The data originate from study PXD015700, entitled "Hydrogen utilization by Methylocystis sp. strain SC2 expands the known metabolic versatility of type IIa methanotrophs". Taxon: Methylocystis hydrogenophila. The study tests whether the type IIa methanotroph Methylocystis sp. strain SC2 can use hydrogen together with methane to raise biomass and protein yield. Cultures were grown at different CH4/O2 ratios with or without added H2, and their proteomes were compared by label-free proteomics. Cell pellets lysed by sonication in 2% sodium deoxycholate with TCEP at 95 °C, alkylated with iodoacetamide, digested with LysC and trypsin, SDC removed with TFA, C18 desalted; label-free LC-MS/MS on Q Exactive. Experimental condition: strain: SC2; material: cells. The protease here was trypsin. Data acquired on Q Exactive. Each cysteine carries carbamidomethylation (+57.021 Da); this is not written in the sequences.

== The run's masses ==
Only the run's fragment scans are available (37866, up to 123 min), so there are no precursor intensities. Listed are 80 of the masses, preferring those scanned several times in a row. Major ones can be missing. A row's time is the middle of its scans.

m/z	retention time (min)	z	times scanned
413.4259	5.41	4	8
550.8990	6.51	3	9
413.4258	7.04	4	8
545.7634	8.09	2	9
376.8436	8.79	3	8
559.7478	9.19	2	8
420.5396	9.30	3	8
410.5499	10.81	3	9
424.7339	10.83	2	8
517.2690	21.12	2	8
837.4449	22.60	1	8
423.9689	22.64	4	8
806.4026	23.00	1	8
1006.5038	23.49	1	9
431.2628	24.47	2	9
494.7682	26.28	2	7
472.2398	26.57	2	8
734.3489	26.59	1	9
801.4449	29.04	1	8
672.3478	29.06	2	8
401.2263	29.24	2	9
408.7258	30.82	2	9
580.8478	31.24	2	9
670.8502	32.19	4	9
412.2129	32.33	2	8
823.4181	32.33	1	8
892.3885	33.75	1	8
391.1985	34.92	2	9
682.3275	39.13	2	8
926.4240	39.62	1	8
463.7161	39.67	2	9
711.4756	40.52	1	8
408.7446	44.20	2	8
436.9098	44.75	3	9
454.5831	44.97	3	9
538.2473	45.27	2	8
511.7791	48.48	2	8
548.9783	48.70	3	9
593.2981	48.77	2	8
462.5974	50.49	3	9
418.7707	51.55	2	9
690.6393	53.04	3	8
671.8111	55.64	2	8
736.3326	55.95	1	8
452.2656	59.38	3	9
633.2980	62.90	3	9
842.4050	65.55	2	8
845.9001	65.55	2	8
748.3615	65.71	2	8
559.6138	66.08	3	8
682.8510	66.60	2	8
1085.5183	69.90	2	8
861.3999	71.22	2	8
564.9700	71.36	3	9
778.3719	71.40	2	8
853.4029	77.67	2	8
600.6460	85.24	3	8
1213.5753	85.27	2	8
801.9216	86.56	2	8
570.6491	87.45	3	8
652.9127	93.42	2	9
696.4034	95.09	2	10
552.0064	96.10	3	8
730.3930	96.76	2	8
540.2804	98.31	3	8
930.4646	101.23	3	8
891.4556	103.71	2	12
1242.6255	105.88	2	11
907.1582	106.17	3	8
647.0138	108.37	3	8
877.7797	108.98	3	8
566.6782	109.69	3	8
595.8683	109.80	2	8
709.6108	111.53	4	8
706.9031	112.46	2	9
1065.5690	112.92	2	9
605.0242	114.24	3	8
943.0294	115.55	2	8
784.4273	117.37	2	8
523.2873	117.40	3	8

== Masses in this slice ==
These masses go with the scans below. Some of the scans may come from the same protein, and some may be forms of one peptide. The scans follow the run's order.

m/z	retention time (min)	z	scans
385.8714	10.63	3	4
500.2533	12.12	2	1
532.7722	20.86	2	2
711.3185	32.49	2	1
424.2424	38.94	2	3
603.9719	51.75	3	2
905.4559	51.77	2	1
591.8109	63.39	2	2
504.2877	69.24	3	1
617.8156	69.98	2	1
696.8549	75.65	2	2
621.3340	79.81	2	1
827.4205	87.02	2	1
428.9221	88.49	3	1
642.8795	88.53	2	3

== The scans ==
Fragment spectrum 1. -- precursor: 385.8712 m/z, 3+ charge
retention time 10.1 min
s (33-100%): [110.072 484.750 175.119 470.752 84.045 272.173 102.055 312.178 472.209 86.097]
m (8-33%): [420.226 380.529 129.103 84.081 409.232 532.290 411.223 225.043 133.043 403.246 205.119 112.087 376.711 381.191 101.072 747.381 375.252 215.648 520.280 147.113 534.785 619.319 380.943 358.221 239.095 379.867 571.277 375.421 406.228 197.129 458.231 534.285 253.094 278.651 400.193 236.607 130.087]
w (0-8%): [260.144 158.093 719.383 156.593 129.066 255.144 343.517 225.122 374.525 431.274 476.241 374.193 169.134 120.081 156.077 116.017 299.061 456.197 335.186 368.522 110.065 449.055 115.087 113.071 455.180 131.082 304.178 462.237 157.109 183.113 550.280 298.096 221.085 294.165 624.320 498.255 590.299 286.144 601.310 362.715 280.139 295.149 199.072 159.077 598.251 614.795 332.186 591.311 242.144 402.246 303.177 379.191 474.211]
Peptide candidates:
* RFVESQHPR, probability 0.99
Protein: Acyl CoA:acetate/3-ketoacid CoA transferase (F7D13_09825, A0ABX6EHZ8, Methylocystis rosea)
Peaks accounted for: 175.119: y1; 272.173: y2; 409.232: y3; 205.119: y3 2+; 624.320: y5; 304.178: b2; 403.246: b3; 532.290: b4; 619.319: b5; 747.381: b6; 374.193: b6 2+; 157.109: y1-H2O; 158.093: y1-NH3; 255.144: y2-NH3; 601.310: b5-H2O; 375.252: a3; 719.383: a6; 379.867: prec-H2O 3+; 84.045: imm E-H2O; 101.072: imm Q; 102.055: imm E; 110.072: imm H; 112.087: imm R-NH3; 120.081: imm F

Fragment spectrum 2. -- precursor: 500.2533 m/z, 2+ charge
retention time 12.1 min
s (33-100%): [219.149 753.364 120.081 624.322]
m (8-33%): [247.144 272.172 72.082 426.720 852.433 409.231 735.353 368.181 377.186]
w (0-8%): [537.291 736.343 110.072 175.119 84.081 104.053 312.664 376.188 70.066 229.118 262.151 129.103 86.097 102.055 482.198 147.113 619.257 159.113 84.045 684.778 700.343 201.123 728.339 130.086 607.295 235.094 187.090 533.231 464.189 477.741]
Against scan 1, the neutral mass is about 156.10 Da lighter. Recurring here: that scan's y1, y2, y3 and y5. Shifted by that mass: that scan's b3 to 247.144 (b2 here), b4 to 376.188 (b3 here).
Peptide candidates:
* FVESQHPR, probability 0.99
Protein: Acyl CoA:acetate/3-ketoacid CoA transferase (F7D13_09825, A0ABX6EHZ8, Methylocystis rosea)
Peaks accounted for: 175.119: y1; 272.172: y2; 409.231: y3; 537.291: y4; 624.322: y5; 312.664: y5 2+; 753.364: y6; 377.186: y6 2+; 852.433: y7; 426.720: y7 2+; 247.144: b2; 376.188: b3; 728.339: b6; 607.295: y5-NH3; 735.353: y6-H2O; 736.343: y6-NH3; 368.181: y6-H2O 2+; 219.149: a2; 700.343: a6; 201.123: int VE-CO; 229.118: int VE; 482.198: int ESQH; 70.066: imm P; 72.082: imm V; 84.045: imm E-H2O; 102.055: imm E; 110.072: imm H; 120.081: imm F

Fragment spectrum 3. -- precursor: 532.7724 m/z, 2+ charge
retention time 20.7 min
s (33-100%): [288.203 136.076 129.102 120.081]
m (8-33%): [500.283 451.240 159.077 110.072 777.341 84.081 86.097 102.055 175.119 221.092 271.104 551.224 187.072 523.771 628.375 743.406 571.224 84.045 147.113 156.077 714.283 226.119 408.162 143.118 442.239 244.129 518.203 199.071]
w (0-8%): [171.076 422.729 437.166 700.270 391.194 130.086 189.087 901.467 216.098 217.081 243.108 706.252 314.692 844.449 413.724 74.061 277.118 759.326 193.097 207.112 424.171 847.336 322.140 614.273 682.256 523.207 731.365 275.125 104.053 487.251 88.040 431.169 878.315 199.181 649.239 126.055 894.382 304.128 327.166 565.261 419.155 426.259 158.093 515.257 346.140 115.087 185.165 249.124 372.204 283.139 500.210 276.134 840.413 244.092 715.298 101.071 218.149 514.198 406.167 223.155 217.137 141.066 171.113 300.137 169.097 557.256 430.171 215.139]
Peptide candidates:
* YGTDKPDLR, probability 0.99
Protein: Aspartate--tRNA(Asp/Asn) ligase (aspS, A0ABX6EJ27, Methylocystis rosea)
Peaks accounted for: 175.119: y1; 288.203: y2; 500.283: y4; 628.375: y5; 314.692: y5 2+; 743.406: y6; 372.204: y6 2+; 844.449: y7; 422.729: y7 2+; 901.467: y8; 451.240: y8 2+; 221.092: b2; 322.140: b3; 437.166: b4; 565.261: b5; 777.341: b7; 158.093: y1-NH3; 413.724: y7-H2O 2+; 442.239: y8-H2O 2+; 304.128: b3-H2O; 419.155: b4-H2O; 759.326: b7-H2O; 193.097: a2; 523.771: prec-H2O 2+; 141.066: int GT-H2O; 159.077: int GT; 189.087: int TD-CO; 199.071: int TD-H2O; 217.081: int TD; 244.129: int DK; 74.061: imm T; 84.081: imm K-NH3; 86.097: imm L/I; 88.040: imm D; 136.076: imm Y

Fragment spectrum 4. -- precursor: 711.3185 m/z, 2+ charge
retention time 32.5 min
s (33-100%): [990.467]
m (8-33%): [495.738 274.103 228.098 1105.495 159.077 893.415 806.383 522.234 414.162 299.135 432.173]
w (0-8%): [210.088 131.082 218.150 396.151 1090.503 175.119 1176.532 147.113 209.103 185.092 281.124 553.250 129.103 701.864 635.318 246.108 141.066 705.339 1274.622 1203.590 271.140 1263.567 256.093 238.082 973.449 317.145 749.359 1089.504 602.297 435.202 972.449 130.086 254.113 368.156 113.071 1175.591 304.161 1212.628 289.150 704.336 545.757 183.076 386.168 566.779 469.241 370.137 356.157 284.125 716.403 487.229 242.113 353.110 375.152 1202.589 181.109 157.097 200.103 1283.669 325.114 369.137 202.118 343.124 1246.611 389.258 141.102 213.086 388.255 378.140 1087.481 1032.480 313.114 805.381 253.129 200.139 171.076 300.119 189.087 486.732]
Peptide candidates:
* GTSADPSGNISMER, probability 0.99
Protein: Acyl CoA:acetate/3-ketoacid CoA transferase (F7D13_09825, A0ABX6EHZ8, Methylocystis rosea)
Peaks accounted for: 175.119: y1; 304.161: y2; 435.202: y3; 522.234: y4; 635.318: y5; 749.359: y6; 806.383: y7; 893.415: y8; 990.467: y9; 495.738: y9 2+; 1105.495: y10; 553.250: y10 2+; 1176.532: y11; 1263.567: y12; 159.077: b2; 246.108: b3; 317.145: b4; 432.173: b5; 972.449: y9-H2O; 973.449: y9-NH3; 486.732: y9-H2O 2+; 487.229: y9-NH3 2+; 1087.481: y10-H2O; 141.066: b2-H2O; 228.098: b3-H2O; 299.135: b4-H2O; 414.162: b5-H2O; 131.082: a2; 289.150: a4; 157.097: int PS-CO; 171.076: int TS-H2O; 185.092: int PS; 189.087: int TS; 213.086: int DP; 242.113: int PSG; 256.093: int SAD-H2O; 274.103: int SAD; 284.125: int ADP; 300.119: int DPS; 356.157: int PSGN; 375.152: int TSAD; 469.241: int PSGNI

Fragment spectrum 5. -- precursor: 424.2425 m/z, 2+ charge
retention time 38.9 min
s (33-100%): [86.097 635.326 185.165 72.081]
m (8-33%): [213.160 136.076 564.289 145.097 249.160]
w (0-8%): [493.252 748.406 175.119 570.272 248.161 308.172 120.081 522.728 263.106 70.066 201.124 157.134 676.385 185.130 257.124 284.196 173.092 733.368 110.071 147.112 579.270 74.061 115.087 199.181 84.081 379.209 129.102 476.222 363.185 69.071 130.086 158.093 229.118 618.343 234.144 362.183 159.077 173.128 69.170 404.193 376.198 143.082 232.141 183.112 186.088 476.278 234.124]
Peptide candidates:
* VIAANFGR, probability 0.99
Protein: Acyl CoA:acetate/3-ketoacid CoA transferase (F7D13_09825, A0ABX6EHZ8, Methylocystis rosea)
Peaks accounted for: 175.119: y1; 232.141: y2; 379.209: y3; 493.252: y4; 564.289: y5; 635.326: y6; 748.406: y7; 213.160: b2; 284.196: b3; 158.093: y1-NH3; 362.183: y3-NH3; 476.222: y4-NH3; 185.165: a2; 115.087: int AA-CO; 143.082: int AA; 157.134: int IA-CO; 185.130: int IA; 186.088: int AN; 257.124: int AAN; 404.193: int AANF; 72.081: imm V; 86.097: imm L/I; 120.081: imm F

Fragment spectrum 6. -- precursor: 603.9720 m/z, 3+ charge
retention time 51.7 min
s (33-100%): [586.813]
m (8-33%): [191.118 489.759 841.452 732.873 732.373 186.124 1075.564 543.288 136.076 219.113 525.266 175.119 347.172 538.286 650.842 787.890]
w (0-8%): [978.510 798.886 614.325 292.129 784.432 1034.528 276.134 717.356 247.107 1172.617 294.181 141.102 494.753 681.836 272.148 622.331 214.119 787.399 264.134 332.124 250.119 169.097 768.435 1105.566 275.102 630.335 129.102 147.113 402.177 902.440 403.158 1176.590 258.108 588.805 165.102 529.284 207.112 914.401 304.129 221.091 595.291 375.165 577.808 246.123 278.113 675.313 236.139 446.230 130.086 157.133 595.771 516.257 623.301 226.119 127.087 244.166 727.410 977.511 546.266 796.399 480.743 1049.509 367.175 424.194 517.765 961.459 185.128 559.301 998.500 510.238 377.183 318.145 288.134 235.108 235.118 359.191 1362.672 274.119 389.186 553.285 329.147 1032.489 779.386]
Peptide candidates:
* AFQYGAPPHGGIAPGVDR, probability 0.99
Protein: Aspartate--tRNA(Asp/Asn) ligase (aspS, A0ABX6EJ27, Methylocystis rosea)
Peaks accounted for: 175.119: y1; 543.288: y5; 272.148: y5 2+; 614.325: y6; 727.410: y7; 784.432: y8; 841.452: y9; 978.510: y10; 489.759: y10 2+; 1075.564: y11; 538.286: y11 2+; 1172.617: y12; 586.813: y12 2+; 622.331: y13 2+; 650.842: y14 2+; 732.373: y15 2+; 796.399: y16 2+; 219.113: b2; 347.172: b3; 510.238: b4; 529.284: y11-H2O 2+; 577.808: y12-H2O 2+; 787.399: y16-H2O 2+; 787.890: y16-NH3 2+; 191.118: a2; 141.102: int AP-CO; 157.133: int IA-CO; 169.097: int AP; 185.128: int IA; 221.091: int YG; 226.119: int GAP; 235.118: int PH; 264.134: int QY-CO; 276.134: int FQ; 292.129: int QY; 559.301: int PPHGGI; 136.076: imm Y; 732.873: y15 2+ iso1
Probably co-isolated: GTFNLEHDFK, 2+, precursor 604.29. Ions: 147.113: y1; 294.181: y2; 546.266: y4; 675.313: y5; 902.440: y7; 914.401: b8; 1049.509: y8

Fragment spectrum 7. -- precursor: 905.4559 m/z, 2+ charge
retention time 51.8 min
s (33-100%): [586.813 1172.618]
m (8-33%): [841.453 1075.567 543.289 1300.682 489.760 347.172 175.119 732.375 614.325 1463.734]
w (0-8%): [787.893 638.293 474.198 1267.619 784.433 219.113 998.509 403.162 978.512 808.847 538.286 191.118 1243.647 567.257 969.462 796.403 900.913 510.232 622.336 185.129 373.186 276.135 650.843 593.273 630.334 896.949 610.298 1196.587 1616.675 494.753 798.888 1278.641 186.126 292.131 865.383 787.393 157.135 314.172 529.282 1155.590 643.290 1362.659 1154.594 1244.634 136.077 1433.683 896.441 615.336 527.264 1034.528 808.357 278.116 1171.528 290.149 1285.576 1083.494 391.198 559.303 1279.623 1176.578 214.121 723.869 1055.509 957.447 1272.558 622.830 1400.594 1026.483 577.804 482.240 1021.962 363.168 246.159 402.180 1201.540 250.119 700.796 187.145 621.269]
Same neutral mass as scan 6, in a different charge state and at about the same time. Shared peaks include scan 6's y11, y11 2+, y12, y12 2+, y13 2+, y14 2+, y15 2+ and y16 2+.
Peptide candidates:
* AFQYGAPPHGGIAPGVDR, probability 0.99
Protein: Aspartate--tRNA(Asp/Asn) ligase (aspS, A0ABX6EJ27, Methylocystis rosea)
Peaks accounted for: 175.119: y1; 290.149: y2; 543.289: y5; 614.325: y6; 784.433: y8; 841.453: y9; 978.512: y10; 489.760: y10 2+; 1075.567: y11; 538.286: y11 2+; 1172.618: y12; 586.813: y12 2+; 1243.647: y13; 622.336: y13 2+; 1300.682: y14; 650.843: y14 2+; 1463.734: y15; 732.375: y15 2+; 796.403: y16 2+; 219.113: b2; 347.172: b3; 510.232: b4; 567.257: b5; 638.293: b6; 969.462: b9; 1026.483: b10; 1083.494: b11; 1196.587: b12; 1267.619: b13; 529.282: y11-H2O 2+; 1155.590: y12-NH3; 577.804: y12-H2O 2+; 787.393: y16-H2O 2+; 787.893: y16-NH3 2+; 621.269: b6-NH3; 191.118: a2; 482.240: a4; 610.298: a6; 1055.509: a11; 896.949: prec-NH3 2+; 157.135: int IA-CO; 185.129: int IA; 276.135: int FQ; 292.131: int QY; 559.303: int PPHGGI; 136.077: imm Y

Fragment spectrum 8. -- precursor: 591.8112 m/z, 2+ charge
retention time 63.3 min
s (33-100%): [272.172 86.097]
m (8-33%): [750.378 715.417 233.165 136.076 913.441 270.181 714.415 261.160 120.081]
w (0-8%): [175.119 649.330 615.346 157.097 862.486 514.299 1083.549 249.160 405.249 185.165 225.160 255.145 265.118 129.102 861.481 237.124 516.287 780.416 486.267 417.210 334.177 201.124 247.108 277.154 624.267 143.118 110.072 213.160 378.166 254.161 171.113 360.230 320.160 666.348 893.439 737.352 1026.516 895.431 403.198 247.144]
Peptide candidates:
* VGLYTYVDPR, probability 0.99
Protein: Acyl CoA:acetate/3-ketoacid CoA transferase (F7D13_09825, A0ABX6EHZ8, Methylocystis rosea)
Peaks accounted for: 175.119: y1; 272.172: y2; 486.267: y4; 649.330: y5; 750.378: y6; 913.441: y7; 1026.516: y8; 1083.549: y9; 157.097: b2; 270.181: b3; 254.161: y2-H2O; 255.145: y2-NH3; 895.431: y7-H2O; 893.439: b8-H2O; 129.102: a2; 143.118: int GL-CO; 171.113: int GL; 237.124: int YT-CO; 247.108: int YT-H2O; 249.160: int LY-CO; 265.118: int YT; 277.154: int LY; 334.177: int GLY; 378.166: int YVD; 86.097: imm L/I; 136.076: imm Y

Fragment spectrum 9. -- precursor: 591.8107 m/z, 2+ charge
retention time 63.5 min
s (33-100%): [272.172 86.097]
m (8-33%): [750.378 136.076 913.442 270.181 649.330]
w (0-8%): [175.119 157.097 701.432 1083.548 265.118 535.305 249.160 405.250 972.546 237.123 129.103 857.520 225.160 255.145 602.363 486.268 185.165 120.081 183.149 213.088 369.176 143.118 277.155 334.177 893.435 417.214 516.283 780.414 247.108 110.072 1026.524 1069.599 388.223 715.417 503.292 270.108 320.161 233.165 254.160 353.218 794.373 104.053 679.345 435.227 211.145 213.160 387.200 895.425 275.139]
The same precursor as scan 8 and at about the same time. The peaks in common include scan 8's y1, y2, y4, y5, y6, y7, y8 and y9.
Peptide candidates:
* VGLYTYVDPR, probability 0.99
Protein: Acyl CoA:acetate/3-ketoacid CoA transferase (F7D13_09825, A0ABX6EHZ8, Methylocystis rosea)
Peaks accounted for: 175.119: y1; 272.172: y2; 387.200: y3; 486.268: y4; 649.330: y5; 750.378: y6; 913.442: y7; 1026.524: y8; 1083.548: y9; 157.097: b2; 270.181: b3; 254.160: y2-H2O; 255.145: y2-NH3; 895.425: y7-H2O; 516.283: b5-H2O; 679.345: b6-H2O; 893.435: b8-H2O; 129.103: a2; 213.088: int DP; 237.123: int YT-CO; 247.108: int YT-H2O; 249.160: int LY-CO; 265.118: int YT; 277.155: int LY; 334.177: int GLY; 435.227: int GLYT; 86.097: imm L/I; 136.076: imm Y

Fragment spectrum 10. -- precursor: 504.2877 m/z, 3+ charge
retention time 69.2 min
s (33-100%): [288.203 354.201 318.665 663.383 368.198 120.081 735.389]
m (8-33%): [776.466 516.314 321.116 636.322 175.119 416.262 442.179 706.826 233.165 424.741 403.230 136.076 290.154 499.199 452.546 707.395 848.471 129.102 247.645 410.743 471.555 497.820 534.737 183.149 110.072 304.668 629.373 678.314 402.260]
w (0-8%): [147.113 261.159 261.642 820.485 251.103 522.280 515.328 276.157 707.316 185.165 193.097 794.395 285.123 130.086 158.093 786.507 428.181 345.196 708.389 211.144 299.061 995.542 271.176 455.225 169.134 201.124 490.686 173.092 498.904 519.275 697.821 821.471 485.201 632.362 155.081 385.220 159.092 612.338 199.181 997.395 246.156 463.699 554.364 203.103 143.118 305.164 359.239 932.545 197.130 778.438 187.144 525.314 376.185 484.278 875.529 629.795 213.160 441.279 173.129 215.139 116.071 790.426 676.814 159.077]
Peptide candidates:
* IRDHGGVLFIDLR, probability 0.99
Protein: Aspartate--tRNA(Asp/Asn) ligase (aspS, A0ABX6EJ27, Methylocystis rosea)
Peaks accounted for: 175.119: y1; 288.203: y2; 403.230: y3; 516.314: y4; 663.383: y5; 776.466: y6; 875.529: y7; 385.220: b3; 522.280: b4; 261.642: b4 2+; 290.154: b5 2+; 636.322: b6; 318.665: b6 2+; 735.389: b7; 368.198: b7 2+; 848.471: b8; 424.741: b8 2+; 995.542: b9; 158.093: y1-NH3; 271.176: y2-NH3; 707.395: a7; 185.165: int VL-CO; 213.160: int VL; 233.165: int LF-CO; 261.159: int LF; 376.185: int FID; 110.072: imm H; 120.081: imm F

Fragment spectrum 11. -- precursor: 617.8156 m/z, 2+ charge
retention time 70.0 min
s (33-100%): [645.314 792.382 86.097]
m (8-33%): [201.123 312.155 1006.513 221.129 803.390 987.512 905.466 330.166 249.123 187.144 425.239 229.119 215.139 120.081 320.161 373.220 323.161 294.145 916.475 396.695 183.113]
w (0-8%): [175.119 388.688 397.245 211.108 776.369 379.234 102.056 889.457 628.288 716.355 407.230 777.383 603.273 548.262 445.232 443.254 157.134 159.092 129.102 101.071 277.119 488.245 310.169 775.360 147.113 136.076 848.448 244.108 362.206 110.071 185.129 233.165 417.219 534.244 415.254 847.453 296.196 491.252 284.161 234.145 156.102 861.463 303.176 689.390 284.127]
Peptide candidates:
* EVTLFPMNQR, probability 0.99
Protein: Aspartate--tRNA(Asp/Asn) ligase (aspS, A0ABX6EJ27, Methylocystis rosea)
Peaks accounted for: 175.119: y1; 303.176: y2; 417.219: y3; 548.262: y4; 645.314: y5; 323.161: y5 2+; 792.382: y6; 396.695: y6 2+; 905.466: y7; 1006.513: y8; 229.119: b2; 330.166: b3; 443.254: b4; 628.288: y5-NH3; 775.360: y6-NH3; 211.108: b2-H2O; 312.155: b3-H2O; 425.239: b4-H2O; 102.056: a1; 201.123: a2; 415.254: a4; 187.144: int TL-CO; 215.139: int TL; 362.206: int TLF; 86.097: imm L/I; 101.071: imm Q; 120.081: imm F

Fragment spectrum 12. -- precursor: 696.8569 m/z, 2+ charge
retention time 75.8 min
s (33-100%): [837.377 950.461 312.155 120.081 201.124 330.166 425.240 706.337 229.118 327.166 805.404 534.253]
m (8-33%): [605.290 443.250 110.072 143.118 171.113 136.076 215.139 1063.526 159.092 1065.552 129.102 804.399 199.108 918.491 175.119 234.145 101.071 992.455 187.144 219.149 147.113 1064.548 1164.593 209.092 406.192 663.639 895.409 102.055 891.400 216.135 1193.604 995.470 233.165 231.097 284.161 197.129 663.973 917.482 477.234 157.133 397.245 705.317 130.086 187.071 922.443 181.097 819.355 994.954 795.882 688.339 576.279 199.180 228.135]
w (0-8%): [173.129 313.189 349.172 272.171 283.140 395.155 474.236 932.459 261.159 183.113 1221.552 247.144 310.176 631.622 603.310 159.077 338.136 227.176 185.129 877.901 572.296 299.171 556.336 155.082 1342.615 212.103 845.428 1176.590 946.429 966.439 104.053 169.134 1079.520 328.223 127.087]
Peptide candidates:
* DLTLIMTAGAGDSK, probability 0.99
Protein: Acyl CoA:acetate/3-ketoacid CoA transferase (F7D13_09825, A0ABX6EHZ8, Methylocystis rosea)
Peaks accounted for: 147.113: y1; 234.145: y2; 349.172: y3; 406.192: y4; 477.234: y5; 534.253: y6; 605.290: y7; 706.337: y8; 837.377: y9; 950.461: y10; 1164.593: y12; 229.118: b2; 330.166: b3; 443.250: b4; 556.336: b5; 129.102: y1-H2O; 130.086: y1-NH3; 216.135: y2-H2O; 932.459: y10-H2O; 312.155: b3-H2O; 425.240: b4-H2O; 201.124: a2; 688.339: prec-NH3 2+; 187.144: int LT-CO; 197.129: int LT-H2O; 199.180: int LI-CO; 215.139: int LT; 227.176: int LI; 328.223: int LTL; 104.053: imm M

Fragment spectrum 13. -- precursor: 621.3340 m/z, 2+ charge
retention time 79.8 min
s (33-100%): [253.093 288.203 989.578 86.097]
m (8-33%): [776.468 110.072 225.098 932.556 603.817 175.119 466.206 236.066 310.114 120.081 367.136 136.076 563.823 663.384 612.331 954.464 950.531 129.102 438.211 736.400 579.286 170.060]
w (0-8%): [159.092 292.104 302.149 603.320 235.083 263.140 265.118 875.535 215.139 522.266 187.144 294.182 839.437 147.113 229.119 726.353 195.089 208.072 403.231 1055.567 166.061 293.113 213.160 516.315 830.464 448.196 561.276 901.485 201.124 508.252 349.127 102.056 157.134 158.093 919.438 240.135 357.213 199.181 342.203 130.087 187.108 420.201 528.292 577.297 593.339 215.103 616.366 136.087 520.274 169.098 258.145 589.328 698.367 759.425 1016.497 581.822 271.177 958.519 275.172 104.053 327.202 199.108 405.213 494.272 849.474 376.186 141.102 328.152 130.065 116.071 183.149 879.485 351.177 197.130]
Relative to scan 10, the neutral mass is about 269.19 Da lighter. Recurring here: that scan's y1, y2, y3, y4, y5, y6 and y7. Moved by the same mass: that scan's b4 to 253.093 (b2 here), b6 to 367.136 (b4 here), b7 to 466.206 (b5 here), b8 to 579.286 (b6 here), b9 to 726.353 (b7 here).
Peptide candidates:
* DHGGVLFIDLR, probability 0.99
Protein: Aspartate--tRNA(Asp/Asn) ligase (aspS, A0ABX6EJ27, Methylocystis rosea)
Peaks accounted for: 175.119: y1; 288.203: y2; 403.231: y3; 516.315: y4; 663.384: y5; 776.468: y6; 875.535: y7; 932.556: y8; 989.578: y9; 563.823: y10 2+; 253.093: b2; 310.114: b3; 367.136: b4; 466.206: b5; 579.286: b6; 726.353: b7; 839.437: b8; 954.464: b9; 158.093: y1-NH3; 271.177: y2-NH3; 235.083: b2-H2O; 292.104: b3-H2O; 349.127: b4-H2O; 448.196: b5-H2O; 561.276: b6-H2O; 225.098: a2; 438.211: a5; 698.367: a7; 612.331: prec-H2O 2+; 195.089: int HG; 201.124: int ID-CO; 213.160: int VL; 229.119: int ID; 327.202: int GGVL; 342.203: int IDL; 351.177: int HGGV; 376.186: int FID; 86.097: imm L/I; 110.072: imm H; 120.081: imm F

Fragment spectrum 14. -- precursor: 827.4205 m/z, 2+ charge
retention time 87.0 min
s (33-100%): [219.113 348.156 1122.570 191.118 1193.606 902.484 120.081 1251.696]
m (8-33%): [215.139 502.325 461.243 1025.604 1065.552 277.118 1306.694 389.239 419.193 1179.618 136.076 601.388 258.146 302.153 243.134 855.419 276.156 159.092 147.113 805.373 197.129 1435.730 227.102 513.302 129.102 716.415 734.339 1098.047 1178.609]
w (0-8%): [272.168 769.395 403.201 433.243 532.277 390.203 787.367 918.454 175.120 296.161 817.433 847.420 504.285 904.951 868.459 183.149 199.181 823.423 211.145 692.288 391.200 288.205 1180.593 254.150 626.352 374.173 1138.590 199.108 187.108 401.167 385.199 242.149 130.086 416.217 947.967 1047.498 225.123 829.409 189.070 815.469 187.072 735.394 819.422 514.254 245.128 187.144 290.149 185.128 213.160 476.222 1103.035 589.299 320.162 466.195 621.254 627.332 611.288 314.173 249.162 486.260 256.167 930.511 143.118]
Peptide candidates:
* AFEIAGYGEDVLIEK, probability 0.99
Protein: Aspartate--tRNA(Asp/Asn) ligase (aspS, A0ABX6EJ27, Methylocystis rosea)
Peaks accounted for: 147.113: y1; 276.156: y2; 389.239: y3; 502.325: y4; 601.388: y5; 716.415: y6; 902.484: y8; 1065.552: y9; 1122.570: y10; 1193.606: y11; 1306.694: y12; 1435.730: y13; 219.113: b2; 348.156: b3; 461.243: b4; 532.277: b5; 589.299: b6; 129.102: y1-H2O; 130.086: y1-NH3; 258.146: y2-H2O; 191.118: a2; 320.162: a3; 433.243: a4; 504.285: a5; 185.128: int IA; 187.072: int GE; 213.160: int VL; 215.139: int EI-CO; 225.123: int EI-H2O; 242.149: int IAG; 243.134: int EI; 277.118: int FE; 296.161: int EIA-H2O; 314.173: int EIA; 390.203: int FEI; 401.167: int GEDV; 120.081: imm F; 136.076: imm Y

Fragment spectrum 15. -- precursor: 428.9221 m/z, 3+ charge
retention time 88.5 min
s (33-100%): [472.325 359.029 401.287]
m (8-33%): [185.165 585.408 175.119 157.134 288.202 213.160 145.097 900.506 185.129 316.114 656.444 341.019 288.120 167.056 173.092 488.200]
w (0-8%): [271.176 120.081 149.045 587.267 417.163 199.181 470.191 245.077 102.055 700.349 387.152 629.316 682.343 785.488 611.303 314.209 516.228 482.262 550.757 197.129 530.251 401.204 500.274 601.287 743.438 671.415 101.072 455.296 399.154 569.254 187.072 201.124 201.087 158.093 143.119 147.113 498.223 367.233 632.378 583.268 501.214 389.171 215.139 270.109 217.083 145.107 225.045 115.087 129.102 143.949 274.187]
Peptide candidates:
* VITADEAIALIR, probability 0.99
Protein: Acyl CoA:acetate/3-ketoacid CoA transferase (F7D13_09825, A0ABX6EHZ8, Methylocystis rosea)
Peaks accounted for: 175.119: y1; 288.202: y2; 401.287: y3; 472.325: y4; 585.408: y5; 656.444: y6; 785.488: y7; 900.506: y8; 213.160: b2; 314.209: b3; 500.274: b5; 629.316: b6; 700.349: b7; 158.093: y1-NH3; 271.176: y2-NH3; 455.296: y4-NH3; 367.233: b4-H2O; 482.262: b5-H2O; 611.303: b6-H2O; 682.343: b7-H2O; 185.165: a2; 145.097: int TA-CO; 157.134: int AI-CO; 173.092: int TA; 185.129: int AI; 187.072: int AD; 197.129: int IT-H2O; 201.087: int EA; 215.139: int IT; 217.083: int DE-CO; 245.077: int DE; 270.109: int TAD-H2O; 288.120: int TAD; 316.114: int ADE; 387.152: int ADEA; 401.204: int ITAD; 417.163: int TADE; 102.055: imm E

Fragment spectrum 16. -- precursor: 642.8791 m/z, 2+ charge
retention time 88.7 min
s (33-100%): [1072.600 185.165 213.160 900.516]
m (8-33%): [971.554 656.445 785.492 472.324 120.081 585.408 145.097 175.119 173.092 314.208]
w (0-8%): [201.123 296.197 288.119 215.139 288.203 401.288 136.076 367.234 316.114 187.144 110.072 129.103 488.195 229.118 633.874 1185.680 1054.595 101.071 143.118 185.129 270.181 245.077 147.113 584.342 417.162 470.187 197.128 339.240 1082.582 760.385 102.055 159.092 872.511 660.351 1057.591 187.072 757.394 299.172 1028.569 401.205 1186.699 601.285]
The same neutral mass as scan 15, at another charge and at about the same time. Recurring here: that scan's y1, y2, y3, y4, y5, y6, y7 and y8.
Peptide candidates:
* VITADEAIALIR, probability 0.99
Protein: Acyl CoA:acetate/3-ketoacid CoA transferase (F7D13_09825, A0ABX6EHZ8, Methylocystis rosea)
Peaks accounted for: 175.119: y1; 288.203: y2; 401.288: y3; 472.324: y4; 585.408: y5; 656.445: y6; 785.492: y7; 900.516: y8; 971.554: y9; 1072.600: y10; 1185.680: y11; 213.160: b2; 314.208: b3; 1054.595: y10-H2O; 584.342: y11-H2O 2+; 296.197: b3-H2O; 367.234: b4-H2O; 185.165: a2; 633.874: prec-H2O 2+; 145.097: int TA-CO; 173.092: int TA; 185.129: int AI; 187.072: int AD; 187.144: int IT-CO; 197.128: int IT-H2O; 215.139: int IT; 245.077: int DE; 288.119: int TAD; 316.114: int ADE; 401.205: int ITAD; 417.162: int TADE; 102.055: imm E

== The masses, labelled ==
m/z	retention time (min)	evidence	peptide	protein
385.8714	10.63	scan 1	RFVESQHPR	Acyl CoA:acetate/3-ketoacid CoA transferase (A0ABX6EHZ8)
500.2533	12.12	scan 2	FVESQHPR	Acyl CoA:acetate/3-ketoacid CoA transferase (A0ABX6EHZ8)
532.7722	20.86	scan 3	YGTDKPDLR	aspS
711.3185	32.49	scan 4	GTSADPSGNISMER	Acyl CoA:acetate/3-ketoacid CoA transferase (A0ABX6EHZ8)
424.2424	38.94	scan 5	VIAANFGR	Acyl CoA:acetate/3-ketoacid CoA transferase (A0ABX6EHZ8)
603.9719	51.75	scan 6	AFQYGAPPHGGIAPGVDR	aspS
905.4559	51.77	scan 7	AFQYGAPPHGGIAPGVDR	aspS
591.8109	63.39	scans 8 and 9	VGLYTYVDPR	Acyl CoA:acetate/3-ketoacid CoA transferase (A0ABX6EHZ8)
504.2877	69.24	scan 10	IRDHGGVLFIDLR	aspS
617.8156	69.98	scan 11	EVTLFPMNQR	aspS
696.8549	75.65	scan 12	DLTLIMTAGAGDSK	Acyl CoA:acetate/3-ketoacid CoA transferase (A0ABX6EHZ8)
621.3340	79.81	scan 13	DHGGVLFIDLR	aspS
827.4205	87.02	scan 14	AFEIAGYGEDVLIEK	aspS
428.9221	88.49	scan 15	VITADEAIALIR	Acyl CoA:acetate/3-ketoacid CoA transferase (A0ABX6EHZ8)
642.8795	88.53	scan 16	VITADEAIALIR	Acyl CoA:acetate/3-ketoacid CoA transferase (A0ABX6EHZ8)

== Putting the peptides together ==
- Scans 1, 2, 4, 5, 8, 9, 12, 15 and 16: 7 peptides of Acyl CoA:acetate/3-ketoacid CoA transferase (F7D13_09825, A0ABX6EHZ8, Methylocystis rosea). These scans cover residues 6-17, 43-65, 81-88, 129-138 and 178-191 of its 653 residues.
- Scans 3, 6, 7, 10, 11, 13 and 14: 6 peptides of Aspartate--tRNA(Asp/Asn) ligase (aspS, A0ABX6EJ27, Methylocystis rosea). These scans cover residues 30-42, 286-294, 502-516, 523-540 and 553-562 of its 593 residues.